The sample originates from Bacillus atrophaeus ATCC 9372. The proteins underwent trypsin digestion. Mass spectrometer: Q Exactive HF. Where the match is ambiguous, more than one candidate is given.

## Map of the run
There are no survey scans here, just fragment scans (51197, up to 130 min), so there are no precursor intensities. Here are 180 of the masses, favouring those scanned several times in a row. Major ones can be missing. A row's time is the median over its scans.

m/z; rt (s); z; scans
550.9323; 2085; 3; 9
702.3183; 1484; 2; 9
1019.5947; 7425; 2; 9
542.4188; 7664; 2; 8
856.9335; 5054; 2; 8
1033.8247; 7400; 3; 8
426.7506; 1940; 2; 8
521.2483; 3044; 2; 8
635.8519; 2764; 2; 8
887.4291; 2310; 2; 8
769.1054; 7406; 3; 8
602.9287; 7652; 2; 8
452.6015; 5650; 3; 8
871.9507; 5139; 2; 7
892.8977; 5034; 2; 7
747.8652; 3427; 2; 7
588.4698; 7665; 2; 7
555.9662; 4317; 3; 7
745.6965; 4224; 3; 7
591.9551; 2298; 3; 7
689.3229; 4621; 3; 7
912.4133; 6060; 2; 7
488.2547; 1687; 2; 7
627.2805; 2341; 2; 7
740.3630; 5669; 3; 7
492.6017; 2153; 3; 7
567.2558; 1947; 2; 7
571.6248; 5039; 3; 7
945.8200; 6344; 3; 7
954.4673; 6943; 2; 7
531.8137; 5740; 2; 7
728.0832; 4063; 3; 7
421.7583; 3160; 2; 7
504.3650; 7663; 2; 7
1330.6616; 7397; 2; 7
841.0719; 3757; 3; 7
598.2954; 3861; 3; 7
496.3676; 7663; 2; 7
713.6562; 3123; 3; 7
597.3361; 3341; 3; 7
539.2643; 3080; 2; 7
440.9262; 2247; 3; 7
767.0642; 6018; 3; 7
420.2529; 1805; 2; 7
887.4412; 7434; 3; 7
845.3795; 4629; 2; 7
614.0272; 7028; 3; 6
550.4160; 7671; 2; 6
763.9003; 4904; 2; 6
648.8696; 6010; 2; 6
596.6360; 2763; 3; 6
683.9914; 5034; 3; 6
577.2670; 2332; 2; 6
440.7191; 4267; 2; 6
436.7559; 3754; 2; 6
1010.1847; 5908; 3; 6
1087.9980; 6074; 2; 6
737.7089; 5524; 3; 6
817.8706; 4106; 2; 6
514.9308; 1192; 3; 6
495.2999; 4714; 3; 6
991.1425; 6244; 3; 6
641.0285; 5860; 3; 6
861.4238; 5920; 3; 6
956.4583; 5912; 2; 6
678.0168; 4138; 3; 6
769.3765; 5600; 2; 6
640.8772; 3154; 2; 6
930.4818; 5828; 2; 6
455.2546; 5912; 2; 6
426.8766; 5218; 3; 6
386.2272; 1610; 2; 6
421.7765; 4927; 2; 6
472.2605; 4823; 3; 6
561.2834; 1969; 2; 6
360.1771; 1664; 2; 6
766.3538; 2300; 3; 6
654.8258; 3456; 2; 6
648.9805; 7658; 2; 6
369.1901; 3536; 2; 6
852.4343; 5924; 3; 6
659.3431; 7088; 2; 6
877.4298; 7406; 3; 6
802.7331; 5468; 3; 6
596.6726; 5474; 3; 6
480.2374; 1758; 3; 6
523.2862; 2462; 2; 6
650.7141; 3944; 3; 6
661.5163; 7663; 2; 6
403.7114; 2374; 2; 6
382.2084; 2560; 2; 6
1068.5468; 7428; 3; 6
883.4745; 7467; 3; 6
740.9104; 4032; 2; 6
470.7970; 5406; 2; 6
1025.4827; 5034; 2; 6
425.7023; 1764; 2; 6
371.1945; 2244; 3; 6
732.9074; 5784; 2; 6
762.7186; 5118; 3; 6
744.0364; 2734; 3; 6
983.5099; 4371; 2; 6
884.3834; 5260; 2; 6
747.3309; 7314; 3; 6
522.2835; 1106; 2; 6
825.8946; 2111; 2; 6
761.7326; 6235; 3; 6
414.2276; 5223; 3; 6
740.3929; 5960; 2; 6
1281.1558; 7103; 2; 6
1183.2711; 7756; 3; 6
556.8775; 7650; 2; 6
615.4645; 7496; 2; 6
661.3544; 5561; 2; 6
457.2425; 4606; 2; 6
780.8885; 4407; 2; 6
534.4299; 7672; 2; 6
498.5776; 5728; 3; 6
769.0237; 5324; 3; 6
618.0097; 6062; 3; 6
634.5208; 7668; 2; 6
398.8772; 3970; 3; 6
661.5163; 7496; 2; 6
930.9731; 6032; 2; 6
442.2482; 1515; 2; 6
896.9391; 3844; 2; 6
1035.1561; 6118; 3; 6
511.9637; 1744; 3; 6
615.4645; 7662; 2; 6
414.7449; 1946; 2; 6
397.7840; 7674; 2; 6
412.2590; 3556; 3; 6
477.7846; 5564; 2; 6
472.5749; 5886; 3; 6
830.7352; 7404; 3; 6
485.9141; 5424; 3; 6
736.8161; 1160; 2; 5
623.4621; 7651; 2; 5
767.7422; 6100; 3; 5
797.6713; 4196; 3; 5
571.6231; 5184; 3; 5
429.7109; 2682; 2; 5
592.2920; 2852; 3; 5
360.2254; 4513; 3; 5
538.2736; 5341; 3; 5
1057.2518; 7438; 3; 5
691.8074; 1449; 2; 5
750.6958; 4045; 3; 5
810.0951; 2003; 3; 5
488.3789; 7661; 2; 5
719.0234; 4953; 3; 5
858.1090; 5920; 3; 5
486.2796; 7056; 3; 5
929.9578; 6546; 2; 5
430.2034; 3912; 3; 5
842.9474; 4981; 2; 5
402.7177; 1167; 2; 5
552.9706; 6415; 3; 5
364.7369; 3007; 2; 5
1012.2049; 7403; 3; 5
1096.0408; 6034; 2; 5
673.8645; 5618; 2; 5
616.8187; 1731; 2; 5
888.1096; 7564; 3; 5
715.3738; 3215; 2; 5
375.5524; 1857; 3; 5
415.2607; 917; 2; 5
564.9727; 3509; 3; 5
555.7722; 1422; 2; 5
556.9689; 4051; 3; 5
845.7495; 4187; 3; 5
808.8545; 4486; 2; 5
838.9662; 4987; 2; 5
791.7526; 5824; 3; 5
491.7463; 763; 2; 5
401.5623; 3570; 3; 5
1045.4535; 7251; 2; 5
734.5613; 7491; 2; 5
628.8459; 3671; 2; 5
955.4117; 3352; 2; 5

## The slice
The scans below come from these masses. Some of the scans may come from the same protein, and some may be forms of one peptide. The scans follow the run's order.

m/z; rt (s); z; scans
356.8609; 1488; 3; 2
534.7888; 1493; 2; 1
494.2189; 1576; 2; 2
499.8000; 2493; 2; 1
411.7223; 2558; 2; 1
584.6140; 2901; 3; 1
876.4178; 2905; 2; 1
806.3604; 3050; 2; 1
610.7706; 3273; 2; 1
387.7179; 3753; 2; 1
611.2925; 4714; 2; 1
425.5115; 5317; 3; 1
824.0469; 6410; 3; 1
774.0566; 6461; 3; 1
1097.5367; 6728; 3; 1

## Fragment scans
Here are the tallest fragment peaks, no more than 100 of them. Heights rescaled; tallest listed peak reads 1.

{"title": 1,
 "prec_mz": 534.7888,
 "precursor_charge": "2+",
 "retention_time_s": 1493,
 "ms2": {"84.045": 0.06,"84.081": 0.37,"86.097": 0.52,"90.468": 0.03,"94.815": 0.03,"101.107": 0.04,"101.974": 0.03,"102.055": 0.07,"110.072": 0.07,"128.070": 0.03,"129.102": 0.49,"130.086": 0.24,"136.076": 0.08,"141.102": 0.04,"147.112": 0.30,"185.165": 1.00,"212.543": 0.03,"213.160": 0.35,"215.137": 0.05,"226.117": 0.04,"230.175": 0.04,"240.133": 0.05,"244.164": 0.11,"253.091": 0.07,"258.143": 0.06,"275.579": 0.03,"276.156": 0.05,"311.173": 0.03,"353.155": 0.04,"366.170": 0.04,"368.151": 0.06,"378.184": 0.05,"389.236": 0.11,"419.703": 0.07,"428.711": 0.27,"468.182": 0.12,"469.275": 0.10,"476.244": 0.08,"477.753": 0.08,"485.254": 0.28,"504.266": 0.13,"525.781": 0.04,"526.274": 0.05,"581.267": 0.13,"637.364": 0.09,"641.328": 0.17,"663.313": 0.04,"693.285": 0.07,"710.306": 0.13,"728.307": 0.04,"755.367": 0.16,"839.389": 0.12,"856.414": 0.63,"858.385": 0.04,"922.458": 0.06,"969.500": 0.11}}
Fragment annotation: 147.112 y1, 276.156 y2, 389.236 y3, 504.266 y4, 641.328 y5, 755.367 y6, 378.184 y6^2, 856.414 y7, 428.711 y7^2, 969.500 y8, 485.254 y8^2, 213.160 b2, 922.458 b8, 129.102 y1-H2O, 130.086 y1-NH3, 258.143 y2-H2O, 839.389 y7-NH3, 419.703 y7-H2O^2, 476.244 y8-H2O^2, 663.313 b6-NH3, 185.165 a2, 525.781 precursor-H2O^2, 526.274 precursor-NH3^2, 215.137 LT internal, 253.091 HD internal, 353.155 TNH internal, 468.182 TNHD internal, 84.045 immonium E-H2O, 84.081 immonium K-NH3, 86.097 immonium L/I, 101.107 immonium K, 102.055 immonium E, 110.072 immonium H
Candidates, best first: {"VLTNHDLEK": "99%"}
Protein: Beta-ketoacyl-[acyl-carrier-protein] synthase III (fabH, A0ABM5LV42)

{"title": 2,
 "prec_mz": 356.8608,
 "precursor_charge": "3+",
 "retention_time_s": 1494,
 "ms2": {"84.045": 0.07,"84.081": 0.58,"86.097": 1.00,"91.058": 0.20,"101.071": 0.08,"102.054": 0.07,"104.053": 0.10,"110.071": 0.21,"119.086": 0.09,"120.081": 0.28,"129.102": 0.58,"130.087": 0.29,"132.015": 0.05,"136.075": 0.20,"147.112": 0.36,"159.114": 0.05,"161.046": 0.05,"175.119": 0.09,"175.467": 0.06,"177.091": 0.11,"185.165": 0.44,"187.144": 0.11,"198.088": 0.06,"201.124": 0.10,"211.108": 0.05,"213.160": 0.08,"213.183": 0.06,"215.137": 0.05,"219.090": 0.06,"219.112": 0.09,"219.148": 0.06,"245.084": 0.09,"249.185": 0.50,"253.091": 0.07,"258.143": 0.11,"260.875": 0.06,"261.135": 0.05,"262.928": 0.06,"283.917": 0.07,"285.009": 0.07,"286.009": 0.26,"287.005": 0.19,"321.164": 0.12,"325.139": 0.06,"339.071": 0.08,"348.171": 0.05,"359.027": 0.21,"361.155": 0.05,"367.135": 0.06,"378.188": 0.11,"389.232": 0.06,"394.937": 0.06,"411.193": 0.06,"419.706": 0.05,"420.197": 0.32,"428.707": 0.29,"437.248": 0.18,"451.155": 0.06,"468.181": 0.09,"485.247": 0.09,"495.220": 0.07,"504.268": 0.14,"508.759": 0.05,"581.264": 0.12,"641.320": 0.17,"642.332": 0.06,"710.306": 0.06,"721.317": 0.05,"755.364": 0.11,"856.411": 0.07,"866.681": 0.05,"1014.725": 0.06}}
Same neutral mass as scan 1, at another charge and at about the same time. Shared peaks include scan 1's y3, y4, y5, y6, y6^2, y7, y7^2 and y8^2.
Fragment annotation: 147.112 y1, 389.232 y3, 504.268 y4, 641.320 y5, 321.164 y5^2, 755.364 y6, 378.188 y6^2, 856.411 y7, 428.707 y7^2, 485.247 y8^2, 213.160 b2, 129.102 y1-H2O, 130.087 y1-NH3, 258.143 y2-H2O, 419.706 y7-H2O^2, 420.197 y7-NH3^2, 185.165 a2, 367.135 NHD internal, 468.181 TNHD internal, 495.220 HDLE internal, 84.045 immonium E-H2O, 84.081 immonium K-NH3, 86.097 immonium L/I, 102.054 immonium E, 110.071 immonium H
Candidates, best first: {"VLTNHDLEK": "99%"}
Protein: Beta-ketoacyl-[acyl-carrier-protein] synthase III (fabH, A0ABM5LV42)

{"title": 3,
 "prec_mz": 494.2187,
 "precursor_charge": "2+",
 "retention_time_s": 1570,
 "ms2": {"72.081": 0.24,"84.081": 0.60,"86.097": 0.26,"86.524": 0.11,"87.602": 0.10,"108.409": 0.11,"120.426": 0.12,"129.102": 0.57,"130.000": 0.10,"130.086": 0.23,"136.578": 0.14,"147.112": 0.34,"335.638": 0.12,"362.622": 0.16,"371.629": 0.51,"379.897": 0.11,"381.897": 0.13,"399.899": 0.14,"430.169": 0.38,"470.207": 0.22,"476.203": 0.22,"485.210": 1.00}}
Fragment annotation: none
Candidates, best first: unassigned

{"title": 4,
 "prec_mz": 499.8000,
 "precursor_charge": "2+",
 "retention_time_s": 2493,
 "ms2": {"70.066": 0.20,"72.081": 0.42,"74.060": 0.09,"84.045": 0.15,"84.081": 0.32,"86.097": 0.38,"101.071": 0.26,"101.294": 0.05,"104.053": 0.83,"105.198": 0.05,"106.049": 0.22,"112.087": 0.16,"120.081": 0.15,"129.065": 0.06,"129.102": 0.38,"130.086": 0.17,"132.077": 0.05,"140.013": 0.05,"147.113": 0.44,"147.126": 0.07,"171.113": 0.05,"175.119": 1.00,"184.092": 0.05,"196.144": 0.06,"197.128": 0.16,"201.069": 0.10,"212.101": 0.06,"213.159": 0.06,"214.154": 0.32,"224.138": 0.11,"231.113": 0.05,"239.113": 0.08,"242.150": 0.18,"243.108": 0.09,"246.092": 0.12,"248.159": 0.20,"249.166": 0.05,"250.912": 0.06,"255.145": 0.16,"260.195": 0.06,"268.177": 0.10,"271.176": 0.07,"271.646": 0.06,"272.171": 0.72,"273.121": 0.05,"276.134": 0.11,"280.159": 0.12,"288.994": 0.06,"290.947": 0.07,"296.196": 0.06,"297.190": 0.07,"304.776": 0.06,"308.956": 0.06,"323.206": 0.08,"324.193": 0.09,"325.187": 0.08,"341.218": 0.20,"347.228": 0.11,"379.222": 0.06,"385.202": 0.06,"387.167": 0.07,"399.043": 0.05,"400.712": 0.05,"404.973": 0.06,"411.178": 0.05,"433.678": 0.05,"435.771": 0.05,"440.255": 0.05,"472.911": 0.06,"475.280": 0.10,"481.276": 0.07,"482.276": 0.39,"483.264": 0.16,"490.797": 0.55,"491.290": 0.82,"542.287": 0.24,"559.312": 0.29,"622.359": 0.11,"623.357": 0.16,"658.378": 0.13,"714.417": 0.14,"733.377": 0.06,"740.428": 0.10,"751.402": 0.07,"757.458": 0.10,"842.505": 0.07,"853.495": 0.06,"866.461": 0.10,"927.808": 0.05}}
Fragment annotation: 175.119 y1, 559.312 y4, 280.159 y4^2, 658.378 y5, 757.458 y6, 379.222 y6^2, 435.771 y7^2, 242.150 b2, 341.218 b3, 542.287 y4-NH3, 271.646 y4-NH3^2, 740.428 y6-NH3, 853.495 y7-NH3, 224.138 b2-H2O, 323.206 b3-H2O, 324.193 b3-NH3, 101.071 a1, 214.154 a2, 490.797 precursor-H2O^2, 491.290 precursor-NH3^2, 197.128 VP internal, 213.159 LV internal, 296.196 VVP internal, 385.202 PMR internal, 70.066 immonium P, 72.081 immonium V, 84.045 immonium Q-NH3, 86.097 immonium L/I, 104.053 immonium M, 112.087 immonium R-NH3
Candidates, best first: {"QLVVPMRR": "99%"}
Protein: YphP (BATR1942_08780, A0ABM5LXP6)

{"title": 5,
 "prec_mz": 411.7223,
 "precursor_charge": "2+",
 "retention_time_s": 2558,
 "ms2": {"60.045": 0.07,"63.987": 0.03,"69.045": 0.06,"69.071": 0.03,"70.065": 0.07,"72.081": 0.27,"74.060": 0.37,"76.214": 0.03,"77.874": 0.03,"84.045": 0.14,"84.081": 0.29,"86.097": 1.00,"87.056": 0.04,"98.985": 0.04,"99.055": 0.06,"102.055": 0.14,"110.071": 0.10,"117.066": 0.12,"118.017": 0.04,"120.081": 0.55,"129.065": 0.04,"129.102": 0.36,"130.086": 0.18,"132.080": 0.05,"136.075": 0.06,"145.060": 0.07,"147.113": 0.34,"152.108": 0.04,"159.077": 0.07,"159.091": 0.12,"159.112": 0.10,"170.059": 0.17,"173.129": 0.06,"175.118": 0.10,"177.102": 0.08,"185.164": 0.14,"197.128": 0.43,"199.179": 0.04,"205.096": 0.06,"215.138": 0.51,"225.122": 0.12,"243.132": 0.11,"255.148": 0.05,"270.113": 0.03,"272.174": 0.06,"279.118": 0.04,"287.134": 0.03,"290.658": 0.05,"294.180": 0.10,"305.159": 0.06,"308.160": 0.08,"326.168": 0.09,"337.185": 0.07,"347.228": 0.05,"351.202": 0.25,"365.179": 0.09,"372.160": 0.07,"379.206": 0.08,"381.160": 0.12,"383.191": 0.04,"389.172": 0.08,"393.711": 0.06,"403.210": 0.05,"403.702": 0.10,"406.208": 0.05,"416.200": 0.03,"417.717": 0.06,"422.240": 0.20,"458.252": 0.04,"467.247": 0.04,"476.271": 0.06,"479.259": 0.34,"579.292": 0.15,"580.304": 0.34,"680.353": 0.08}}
Fragment annotation: 147.113 y1, 294.180 y2, 351.202 y3, 422.240 y4, 479.259 y5, 580.304 y6, 290.658 y6^2, 243.132 b2, 129.102 y1-H2O, 130.086 y1-NH3, 225.122 b2-H2O, 326.168 b3-H2O, 383.191 b4-H2O, 102.055 a1, 215.138 a2, 403.210 precursor-NH3^2, 129.065 GA internal, 159.077 TG internal, 177.102 GF-CO internal, 205.096 GF internal, 287.134 TGAG internal, 74.060 immonium T, 84.045 immonium E-H2O, 84.081 immonium K-NH3, 86.097 immonium L/I, 120.081 immonium F
Candidates, best first: {"ELTGAGFK": "99%"}
Protein: YphP (BATR1942_08780, A0ABM5LXP6)

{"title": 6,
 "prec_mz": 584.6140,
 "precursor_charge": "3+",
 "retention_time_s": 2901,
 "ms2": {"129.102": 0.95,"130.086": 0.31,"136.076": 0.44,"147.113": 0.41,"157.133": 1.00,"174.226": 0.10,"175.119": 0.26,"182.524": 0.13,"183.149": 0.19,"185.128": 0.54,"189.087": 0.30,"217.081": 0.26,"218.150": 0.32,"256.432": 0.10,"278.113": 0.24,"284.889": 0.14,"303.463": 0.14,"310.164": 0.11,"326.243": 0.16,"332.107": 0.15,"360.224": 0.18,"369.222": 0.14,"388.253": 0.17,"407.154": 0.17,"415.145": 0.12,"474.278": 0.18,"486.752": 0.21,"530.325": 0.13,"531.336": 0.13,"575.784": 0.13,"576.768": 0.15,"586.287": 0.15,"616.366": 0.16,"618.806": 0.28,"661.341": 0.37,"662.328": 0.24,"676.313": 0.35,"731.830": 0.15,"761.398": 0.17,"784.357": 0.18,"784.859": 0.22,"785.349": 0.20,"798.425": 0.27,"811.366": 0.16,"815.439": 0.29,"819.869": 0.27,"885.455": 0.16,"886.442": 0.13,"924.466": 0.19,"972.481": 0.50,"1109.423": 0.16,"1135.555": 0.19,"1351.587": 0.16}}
Fragment annotation: 147.113 y1, 218.150 y2, 360.224 y4, 530.325 y6, 798.425 y8, 885.455 y9, 972.481 y10, 486.752 y10^2, 1135.555 y11, 618.806 y12^2, 676.313 y13^2, 784.357 y15^2, 819.869 y16^2, 185.128 b2, 129.102 y1-H2O, 130.086 y1-NH3, 731.830 y14-H2O^2, 811.366 y16-NH3^2, 157.133 a2, 189.087 SE-CO internal, 217.081 SE internal, 332.107 SED internal, 136.076 immonium Y, 784.859 y15^2 M+1
Candidates, best first: {"IASEDTYSSHMAVAAAK": "99%"}
Protein: Beta-ketoacyl-[acyl-carrier-protein] synthase III (fabH, A0ABM5LV42)

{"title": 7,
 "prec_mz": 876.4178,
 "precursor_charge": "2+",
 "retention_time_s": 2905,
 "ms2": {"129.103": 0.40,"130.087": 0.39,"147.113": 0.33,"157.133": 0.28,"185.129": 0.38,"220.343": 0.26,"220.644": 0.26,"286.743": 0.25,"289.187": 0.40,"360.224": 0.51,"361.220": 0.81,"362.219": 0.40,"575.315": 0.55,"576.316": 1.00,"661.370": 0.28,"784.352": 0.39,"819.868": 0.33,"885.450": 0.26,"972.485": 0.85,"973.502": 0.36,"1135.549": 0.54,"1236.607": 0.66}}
The same neutral mass as scan 6, at another charge and at about the same time. Shared peaks include that scan's b2, y1, y4, y9, y10, y11, y15^2 and y16^2.
Fragment annotation: 147.113 y1, 289.187 y3, 360.224 y4, 661.370 y7, 885.450 y9, 972.485 y10, 1135.549 y11, 1236.607 y12, 784.352 y15^2, 819.868 y16^2, 185.129 b2, 129.103 y1-H2O, 130.087 y1-NH3, 157.133 a2
Candidates, best first: {"IASEDTYSSHMAVAAAK": "99%"}
Protein: Beta-ketoacyl-[acyl-carrier-protein] synthase III (fabH, A0ABM5LV42)

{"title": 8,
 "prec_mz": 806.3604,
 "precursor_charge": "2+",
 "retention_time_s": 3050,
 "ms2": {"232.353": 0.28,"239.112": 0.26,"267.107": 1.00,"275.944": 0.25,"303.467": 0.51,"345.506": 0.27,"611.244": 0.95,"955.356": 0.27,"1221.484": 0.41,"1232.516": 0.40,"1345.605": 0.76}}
Fragment annotation: 1232.516 y10, 1345.605 y11, 267.107 b2, 1221.484 b10, 611.244 b10^2, 239.112 a2
Candidates, best first: {"HEIEGHEMEEIMK": "90%"}
Protein: YphP (BATR1942_08780, A0ABM5LXP6)

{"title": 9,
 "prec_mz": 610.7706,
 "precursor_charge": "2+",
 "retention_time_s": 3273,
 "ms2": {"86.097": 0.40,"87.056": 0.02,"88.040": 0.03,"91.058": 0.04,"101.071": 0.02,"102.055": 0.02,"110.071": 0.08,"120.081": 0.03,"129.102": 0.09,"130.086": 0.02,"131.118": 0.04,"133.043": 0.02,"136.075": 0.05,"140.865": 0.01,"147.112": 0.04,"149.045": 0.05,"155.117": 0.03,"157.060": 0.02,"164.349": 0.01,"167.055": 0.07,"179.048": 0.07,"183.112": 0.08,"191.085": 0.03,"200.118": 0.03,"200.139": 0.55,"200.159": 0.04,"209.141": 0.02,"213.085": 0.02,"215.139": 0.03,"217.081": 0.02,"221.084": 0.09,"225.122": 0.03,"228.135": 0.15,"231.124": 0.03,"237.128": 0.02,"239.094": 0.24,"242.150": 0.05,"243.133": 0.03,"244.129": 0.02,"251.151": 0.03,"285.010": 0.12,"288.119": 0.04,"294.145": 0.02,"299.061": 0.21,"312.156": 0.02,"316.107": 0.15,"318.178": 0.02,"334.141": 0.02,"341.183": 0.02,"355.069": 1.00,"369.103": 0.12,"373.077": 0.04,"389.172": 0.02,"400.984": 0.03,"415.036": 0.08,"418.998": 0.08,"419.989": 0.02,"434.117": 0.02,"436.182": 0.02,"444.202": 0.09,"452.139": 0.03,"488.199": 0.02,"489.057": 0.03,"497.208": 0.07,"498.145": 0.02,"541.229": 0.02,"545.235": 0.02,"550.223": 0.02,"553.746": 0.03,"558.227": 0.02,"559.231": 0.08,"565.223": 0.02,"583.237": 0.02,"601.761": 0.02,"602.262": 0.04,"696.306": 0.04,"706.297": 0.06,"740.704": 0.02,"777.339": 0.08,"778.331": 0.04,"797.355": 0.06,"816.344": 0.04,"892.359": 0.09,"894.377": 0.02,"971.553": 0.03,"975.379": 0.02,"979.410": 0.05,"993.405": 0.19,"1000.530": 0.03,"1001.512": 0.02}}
Fragment annotation: 179.048 y1, 316.107 y2, 559.231 y4, 706.297 y5, 389.172 y6^2, 892.359 y7, 993.405 y8, 497.208 y8^2, 553.746 y9^2, 228.135 b2, 444.202 b4, 777.339 b7, 488.199 y8-H2O^2, 545.235 y9-NH3^2, 312.156 b3-NH3, 87.056 a1, 200.139 a2, 601.761 precursor-H2O^2, 602.262 precursor-NH3^2, 288.119 TDA internal, 334.141 DAF internal, 86.097 immonium L/I, 88.040 immonium D, 110.071 immonium H, 120.081 immonium F, 133.043 immonium C(cam)
Candidates, best first: {"NLTDAFDKHC(+57.02)": "99%"}
Protein: YphP (BATR1942_08780, A0ABM5LXP6)

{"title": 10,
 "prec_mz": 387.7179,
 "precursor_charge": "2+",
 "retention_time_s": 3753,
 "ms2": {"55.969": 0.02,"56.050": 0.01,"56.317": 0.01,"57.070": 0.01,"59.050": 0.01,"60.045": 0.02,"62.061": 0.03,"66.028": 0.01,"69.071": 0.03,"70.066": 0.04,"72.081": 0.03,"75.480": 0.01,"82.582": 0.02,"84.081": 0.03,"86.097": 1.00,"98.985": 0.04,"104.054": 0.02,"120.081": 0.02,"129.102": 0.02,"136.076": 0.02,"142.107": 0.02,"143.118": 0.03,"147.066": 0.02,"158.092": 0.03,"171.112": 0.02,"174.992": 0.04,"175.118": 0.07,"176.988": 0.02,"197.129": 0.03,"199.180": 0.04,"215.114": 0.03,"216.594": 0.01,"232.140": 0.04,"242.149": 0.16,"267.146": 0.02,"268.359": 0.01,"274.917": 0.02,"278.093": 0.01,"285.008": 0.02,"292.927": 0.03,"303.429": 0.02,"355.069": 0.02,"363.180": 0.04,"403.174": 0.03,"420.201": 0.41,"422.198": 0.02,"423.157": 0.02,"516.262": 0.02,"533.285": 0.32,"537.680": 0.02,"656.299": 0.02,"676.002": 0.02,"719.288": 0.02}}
Fragment annotation: 175.118 y1, 232.140 y2, 363.180 y3, 420.201 y4, 533.285 y5, 267.146 y5^2, 242.149 b3, 158.092 y1-NH3, 215.114 y2-NH3, 403.174 y4-NH3, 516.262 y5-NH3, 143.118 GI-CO internal, 171.112 GI internal, 86.097 immonium L/I, 104.054 immonium M
Candidates, best first: {"AGILGMGR": "99%"}
Protein: Beta-ketoacyl-[acyl-carrier-protein] synthase III (fabH, A0ABM5LV42)

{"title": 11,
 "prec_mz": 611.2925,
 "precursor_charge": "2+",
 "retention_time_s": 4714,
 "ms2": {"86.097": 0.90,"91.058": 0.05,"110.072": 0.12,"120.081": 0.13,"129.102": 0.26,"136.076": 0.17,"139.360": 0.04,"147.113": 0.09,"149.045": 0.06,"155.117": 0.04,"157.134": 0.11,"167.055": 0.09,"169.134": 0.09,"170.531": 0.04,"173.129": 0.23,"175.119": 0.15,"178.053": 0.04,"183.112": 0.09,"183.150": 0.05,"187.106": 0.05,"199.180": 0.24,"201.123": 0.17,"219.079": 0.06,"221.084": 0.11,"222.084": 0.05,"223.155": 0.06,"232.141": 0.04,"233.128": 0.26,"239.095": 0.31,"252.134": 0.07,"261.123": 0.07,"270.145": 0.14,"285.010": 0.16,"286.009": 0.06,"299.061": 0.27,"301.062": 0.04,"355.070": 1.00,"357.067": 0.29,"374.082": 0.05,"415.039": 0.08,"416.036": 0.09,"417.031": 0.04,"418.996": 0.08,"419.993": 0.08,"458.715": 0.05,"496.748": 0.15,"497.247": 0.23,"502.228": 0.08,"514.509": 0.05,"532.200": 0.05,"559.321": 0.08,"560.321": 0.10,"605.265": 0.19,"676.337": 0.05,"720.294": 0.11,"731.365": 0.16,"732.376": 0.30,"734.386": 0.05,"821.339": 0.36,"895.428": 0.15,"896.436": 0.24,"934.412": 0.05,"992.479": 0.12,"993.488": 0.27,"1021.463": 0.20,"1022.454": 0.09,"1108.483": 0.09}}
Fragment annotation: 175.119 y1, 605.265 y4, 720.294 y5, 821.339 y6, 934.412 y7, 1021.463 y8, 1108.483 y9, 201.123 b2, 458.715 y7-H2O^2, 502.228 y8-H2O^2, 183.112 b2-H2O, 270.145 b3-H2O, 173.129 a2, 532.200 TDWE internal, 86.097 immonium L/I
Candidates, best first: {"LSSITDWEDR": "99%"}
Protein: Beta-ketoacyl-[acyl-carrier-protein] synthase III (fabH, A0ABM5LV42)

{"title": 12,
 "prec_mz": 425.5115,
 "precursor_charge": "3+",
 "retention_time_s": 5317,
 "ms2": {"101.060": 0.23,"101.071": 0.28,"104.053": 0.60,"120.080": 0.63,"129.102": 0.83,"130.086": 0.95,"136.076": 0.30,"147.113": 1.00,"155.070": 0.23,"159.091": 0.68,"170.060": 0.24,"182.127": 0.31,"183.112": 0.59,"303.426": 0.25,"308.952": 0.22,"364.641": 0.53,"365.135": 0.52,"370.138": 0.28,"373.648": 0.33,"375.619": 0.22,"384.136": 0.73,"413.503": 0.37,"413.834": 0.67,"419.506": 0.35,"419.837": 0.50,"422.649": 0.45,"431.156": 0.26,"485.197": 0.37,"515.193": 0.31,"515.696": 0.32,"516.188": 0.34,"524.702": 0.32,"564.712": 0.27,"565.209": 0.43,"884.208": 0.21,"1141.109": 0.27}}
Fragment annotation: none
Candidates, best first: unassigned

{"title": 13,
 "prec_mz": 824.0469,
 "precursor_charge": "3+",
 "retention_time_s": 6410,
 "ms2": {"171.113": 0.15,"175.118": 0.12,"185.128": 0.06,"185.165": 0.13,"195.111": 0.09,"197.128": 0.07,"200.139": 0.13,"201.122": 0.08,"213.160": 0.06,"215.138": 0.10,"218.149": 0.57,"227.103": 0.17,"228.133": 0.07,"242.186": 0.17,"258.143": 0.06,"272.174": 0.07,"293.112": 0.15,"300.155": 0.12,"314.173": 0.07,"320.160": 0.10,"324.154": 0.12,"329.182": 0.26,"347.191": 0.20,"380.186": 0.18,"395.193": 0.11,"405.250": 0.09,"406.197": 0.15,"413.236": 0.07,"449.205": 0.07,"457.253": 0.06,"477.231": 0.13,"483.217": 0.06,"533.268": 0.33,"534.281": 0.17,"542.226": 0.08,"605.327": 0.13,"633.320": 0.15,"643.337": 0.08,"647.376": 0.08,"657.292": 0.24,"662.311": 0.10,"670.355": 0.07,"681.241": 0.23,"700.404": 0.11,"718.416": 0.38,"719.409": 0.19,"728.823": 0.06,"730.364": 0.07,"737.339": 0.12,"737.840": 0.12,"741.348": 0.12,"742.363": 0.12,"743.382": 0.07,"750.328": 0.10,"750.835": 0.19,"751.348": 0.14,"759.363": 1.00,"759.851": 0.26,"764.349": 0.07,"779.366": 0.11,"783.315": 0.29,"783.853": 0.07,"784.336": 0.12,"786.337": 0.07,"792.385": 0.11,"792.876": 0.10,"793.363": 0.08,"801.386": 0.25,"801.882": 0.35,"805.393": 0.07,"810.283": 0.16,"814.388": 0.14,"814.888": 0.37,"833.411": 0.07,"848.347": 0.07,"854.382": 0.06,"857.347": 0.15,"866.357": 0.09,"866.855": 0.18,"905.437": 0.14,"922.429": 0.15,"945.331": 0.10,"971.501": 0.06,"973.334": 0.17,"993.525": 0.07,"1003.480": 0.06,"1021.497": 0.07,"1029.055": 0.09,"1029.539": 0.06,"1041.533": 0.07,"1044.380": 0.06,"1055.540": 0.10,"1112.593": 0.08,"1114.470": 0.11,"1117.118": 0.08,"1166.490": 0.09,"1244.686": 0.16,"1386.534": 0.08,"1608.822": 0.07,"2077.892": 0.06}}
Fragment annotation: none
Candidates, best first: no confident match

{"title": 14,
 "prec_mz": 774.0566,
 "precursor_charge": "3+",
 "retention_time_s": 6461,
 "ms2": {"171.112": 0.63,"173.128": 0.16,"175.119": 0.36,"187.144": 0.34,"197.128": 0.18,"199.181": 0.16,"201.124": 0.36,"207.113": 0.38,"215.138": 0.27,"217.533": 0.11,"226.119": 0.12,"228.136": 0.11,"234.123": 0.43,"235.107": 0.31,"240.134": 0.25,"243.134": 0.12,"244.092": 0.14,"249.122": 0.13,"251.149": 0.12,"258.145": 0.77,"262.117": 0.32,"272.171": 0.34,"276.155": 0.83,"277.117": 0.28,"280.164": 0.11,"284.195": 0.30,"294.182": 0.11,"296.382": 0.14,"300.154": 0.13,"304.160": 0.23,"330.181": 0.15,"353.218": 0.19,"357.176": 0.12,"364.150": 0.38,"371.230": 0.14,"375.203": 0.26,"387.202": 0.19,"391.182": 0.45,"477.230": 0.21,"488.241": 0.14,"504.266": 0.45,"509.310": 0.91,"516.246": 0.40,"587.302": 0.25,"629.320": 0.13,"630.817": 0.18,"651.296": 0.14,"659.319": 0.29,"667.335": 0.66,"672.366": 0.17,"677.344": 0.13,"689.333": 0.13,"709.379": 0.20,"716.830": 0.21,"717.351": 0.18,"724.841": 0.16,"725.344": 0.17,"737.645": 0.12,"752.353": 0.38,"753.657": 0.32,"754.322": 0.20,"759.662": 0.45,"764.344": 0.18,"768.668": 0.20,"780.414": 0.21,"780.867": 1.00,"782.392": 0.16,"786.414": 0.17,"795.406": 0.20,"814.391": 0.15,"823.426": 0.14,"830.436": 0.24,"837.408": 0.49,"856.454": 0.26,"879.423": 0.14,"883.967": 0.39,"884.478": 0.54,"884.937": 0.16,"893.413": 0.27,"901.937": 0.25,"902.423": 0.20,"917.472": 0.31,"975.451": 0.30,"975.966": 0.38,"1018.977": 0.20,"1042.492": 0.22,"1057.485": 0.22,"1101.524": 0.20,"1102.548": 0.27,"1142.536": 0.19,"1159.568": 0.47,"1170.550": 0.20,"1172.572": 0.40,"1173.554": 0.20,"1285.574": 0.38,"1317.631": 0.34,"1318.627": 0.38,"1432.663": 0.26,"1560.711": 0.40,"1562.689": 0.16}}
Fragment annotation: 276.155 y2, 391.182 y3, 504.266 y4, 667.335 y5, 780.414 y6, 917.472 y7, 1102.548 y9, 1159.568 y10, 630.817 y11^2, 1317.631 y12, 659.319 y12^2, 1432.663 y13, 716.830 y13^2, 752.353 y14^2, 1560.711 y15, 780.867 y15^2, 837.408 y16^2, 901.937 y17^2, 975.451 y18^2, 1018.977 y19^2, 717.351 y20^3, 171.112 b2, 284.195 b3, 371.230 b4, 258.145 y2-H2O, 1142.536 y10-NH3, 893.413 y17-NH3^2, 353.218 b4-H2O, 629.320 b6-H2O, 244.092 GAD internal, 300.154 ELG internal, 357.176 LGAD internal, 364.150 SFE internal, 477.230 LSFE internal, 1318.627 y12 M+1
Candidates, best first: {"GILSFELGADGTGGQHLYLDEK": "99%"}
Protein: Beta-ketoacyl-[acyl-carrier-protein] synthase III (fabH, A0ABM5LV42)

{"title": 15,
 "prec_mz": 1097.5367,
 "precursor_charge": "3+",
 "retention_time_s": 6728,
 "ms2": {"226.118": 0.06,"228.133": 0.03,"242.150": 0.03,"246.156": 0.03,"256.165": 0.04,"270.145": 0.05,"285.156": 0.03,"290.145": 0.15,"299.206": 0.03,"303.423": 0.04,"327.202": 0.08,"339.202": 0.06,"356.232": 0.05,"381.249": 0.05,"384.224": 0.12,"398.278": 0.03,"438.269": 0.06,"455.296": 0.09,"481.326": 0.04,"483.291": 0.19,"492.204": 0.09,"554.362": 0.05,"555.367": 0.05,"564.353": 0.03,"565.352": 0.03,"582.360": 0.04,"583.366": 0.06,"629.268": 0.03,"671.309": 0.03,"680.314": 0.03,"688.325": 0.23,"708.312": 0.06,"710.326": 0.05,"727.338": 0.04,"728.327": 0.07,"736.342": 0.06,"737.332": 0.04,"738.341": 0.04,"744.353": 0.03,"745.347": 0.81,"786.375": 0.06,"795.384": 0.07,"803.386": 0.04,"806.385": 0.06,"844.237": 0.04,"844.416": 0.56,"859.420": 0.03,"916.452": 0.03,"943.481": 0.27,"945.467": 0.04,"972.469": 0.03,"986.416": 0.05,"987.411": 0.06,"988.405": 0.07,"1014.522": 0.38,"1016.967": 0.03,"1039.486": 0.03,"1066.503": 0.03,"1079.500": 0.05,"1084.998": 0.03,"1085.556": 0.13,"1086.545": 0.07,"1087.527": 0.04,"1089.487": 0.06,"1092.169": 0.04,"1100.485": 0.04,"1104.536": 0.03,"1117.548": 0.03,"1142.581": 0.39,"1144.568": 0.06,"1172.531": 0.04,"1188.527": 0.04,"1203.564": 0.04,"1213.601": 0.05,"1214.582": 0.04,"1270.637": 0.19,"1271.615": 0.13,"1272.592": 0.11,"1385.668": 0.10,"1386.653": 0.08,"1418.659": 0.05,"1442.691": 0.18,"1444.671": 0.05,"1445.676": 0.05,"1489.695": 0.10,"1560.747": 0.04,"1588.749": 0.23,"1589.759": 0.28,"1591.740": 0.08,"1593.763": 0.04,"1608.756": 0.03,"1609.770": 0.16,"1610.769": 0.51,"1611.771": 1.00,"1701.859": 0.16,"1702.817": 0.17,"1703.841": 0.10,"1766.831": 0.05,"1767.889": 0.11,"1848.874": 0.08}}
Fragment annotation: 290.145 y2, 492.204 y4, 688.325 y6, 745.347 y7, 844.416 y8, 943.481 y9, 1014.522 y10, 1085.556 y11, 1142.581 y12, 1213.601 y13, 1270.637 y14, 1385.668 y15, 1442.691 y16, 1589.759 y17, 795.384 y17^2, 1702.817 y18, 1445.676 y28^2, 803.386 b7, 1203.564 b10, 1418.659 b12, 1489.695 b13, 1588.749 b14, 1701.859 b15, 1039.486 b19^2, 671.309 y6-NH3, 727.338 y7-H2O, 728.327 y7-NH3, 1386.653 y27-NH3^2, 270.145 b3-H2O, 736.342 b13-H2O^2, 786.375 b14-NH3^2, 916.452 b16-NH3^2, 1066.503 b20-NH3^2, 242.150 AAV internal, 256.165 VVG internal, 327.202 AVVG internal
Candidates, best first: {"LSSITDWEDRNTAVLFGDGAGAAVVGPVSDDR": "99%"}
Protein: Beta-ketoacyl-[acyl-carrier-protein] synthase III (fabH, A0ABM5LV42)

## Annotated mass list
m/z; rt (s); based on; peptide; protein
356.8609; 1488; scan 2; VLTNHDLEK; fabH
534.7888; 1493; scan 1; VLTNHDLEK; fabH
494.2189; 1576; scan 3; unassigned; -
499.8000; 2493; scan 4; QLVVPMRR; YphP (A0ABM5LXP6)
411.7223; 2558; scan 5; ELTGAGFK; YphP (A0ABM5LXP6)
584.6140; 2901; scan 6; IASEDTYSSHMAVAAAK; fabH
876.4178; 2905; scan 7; IASEDTYSSHMAVAAAK; fabH
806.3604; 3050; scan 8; HEIEGHEMEEIMK; YphP (A0ABM5LXP6)
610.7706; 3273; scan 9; NLTDAFDKHC(+57.02); YphP (A0ABM5LXP6)
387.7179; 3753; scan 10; AGILGMGR; fabH
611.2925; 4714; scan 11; LSSITDWEDR; fabH
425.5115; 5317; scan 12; unassigned; -
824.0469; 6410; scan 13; unassigned; -
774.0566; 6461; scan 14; GILSFELGADGTGGQHLYLDEK; fabH
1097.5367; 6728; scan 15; LSSITDWEDRNTAVLFGDGAGAAVVGPVSDDR; fabH

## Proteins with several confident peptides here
- Scans 1, 2, 6, 7, 10, 11, 14 and 15: 6 peptides of Beta-ketoacyl-[acyl-carrier-protein] synthase III (fabH, A0ABM5LV42). These scans cover residues 3-10, 16-24, 44-60 and 142-195 of its 312 residues.
- Scans 4, 5, 8 and 9: 4 peptides of YphP (BATR1942_08780, A0ABM5LXP6). These scans cover residues 11-26 and 122-144 of its 144 residues.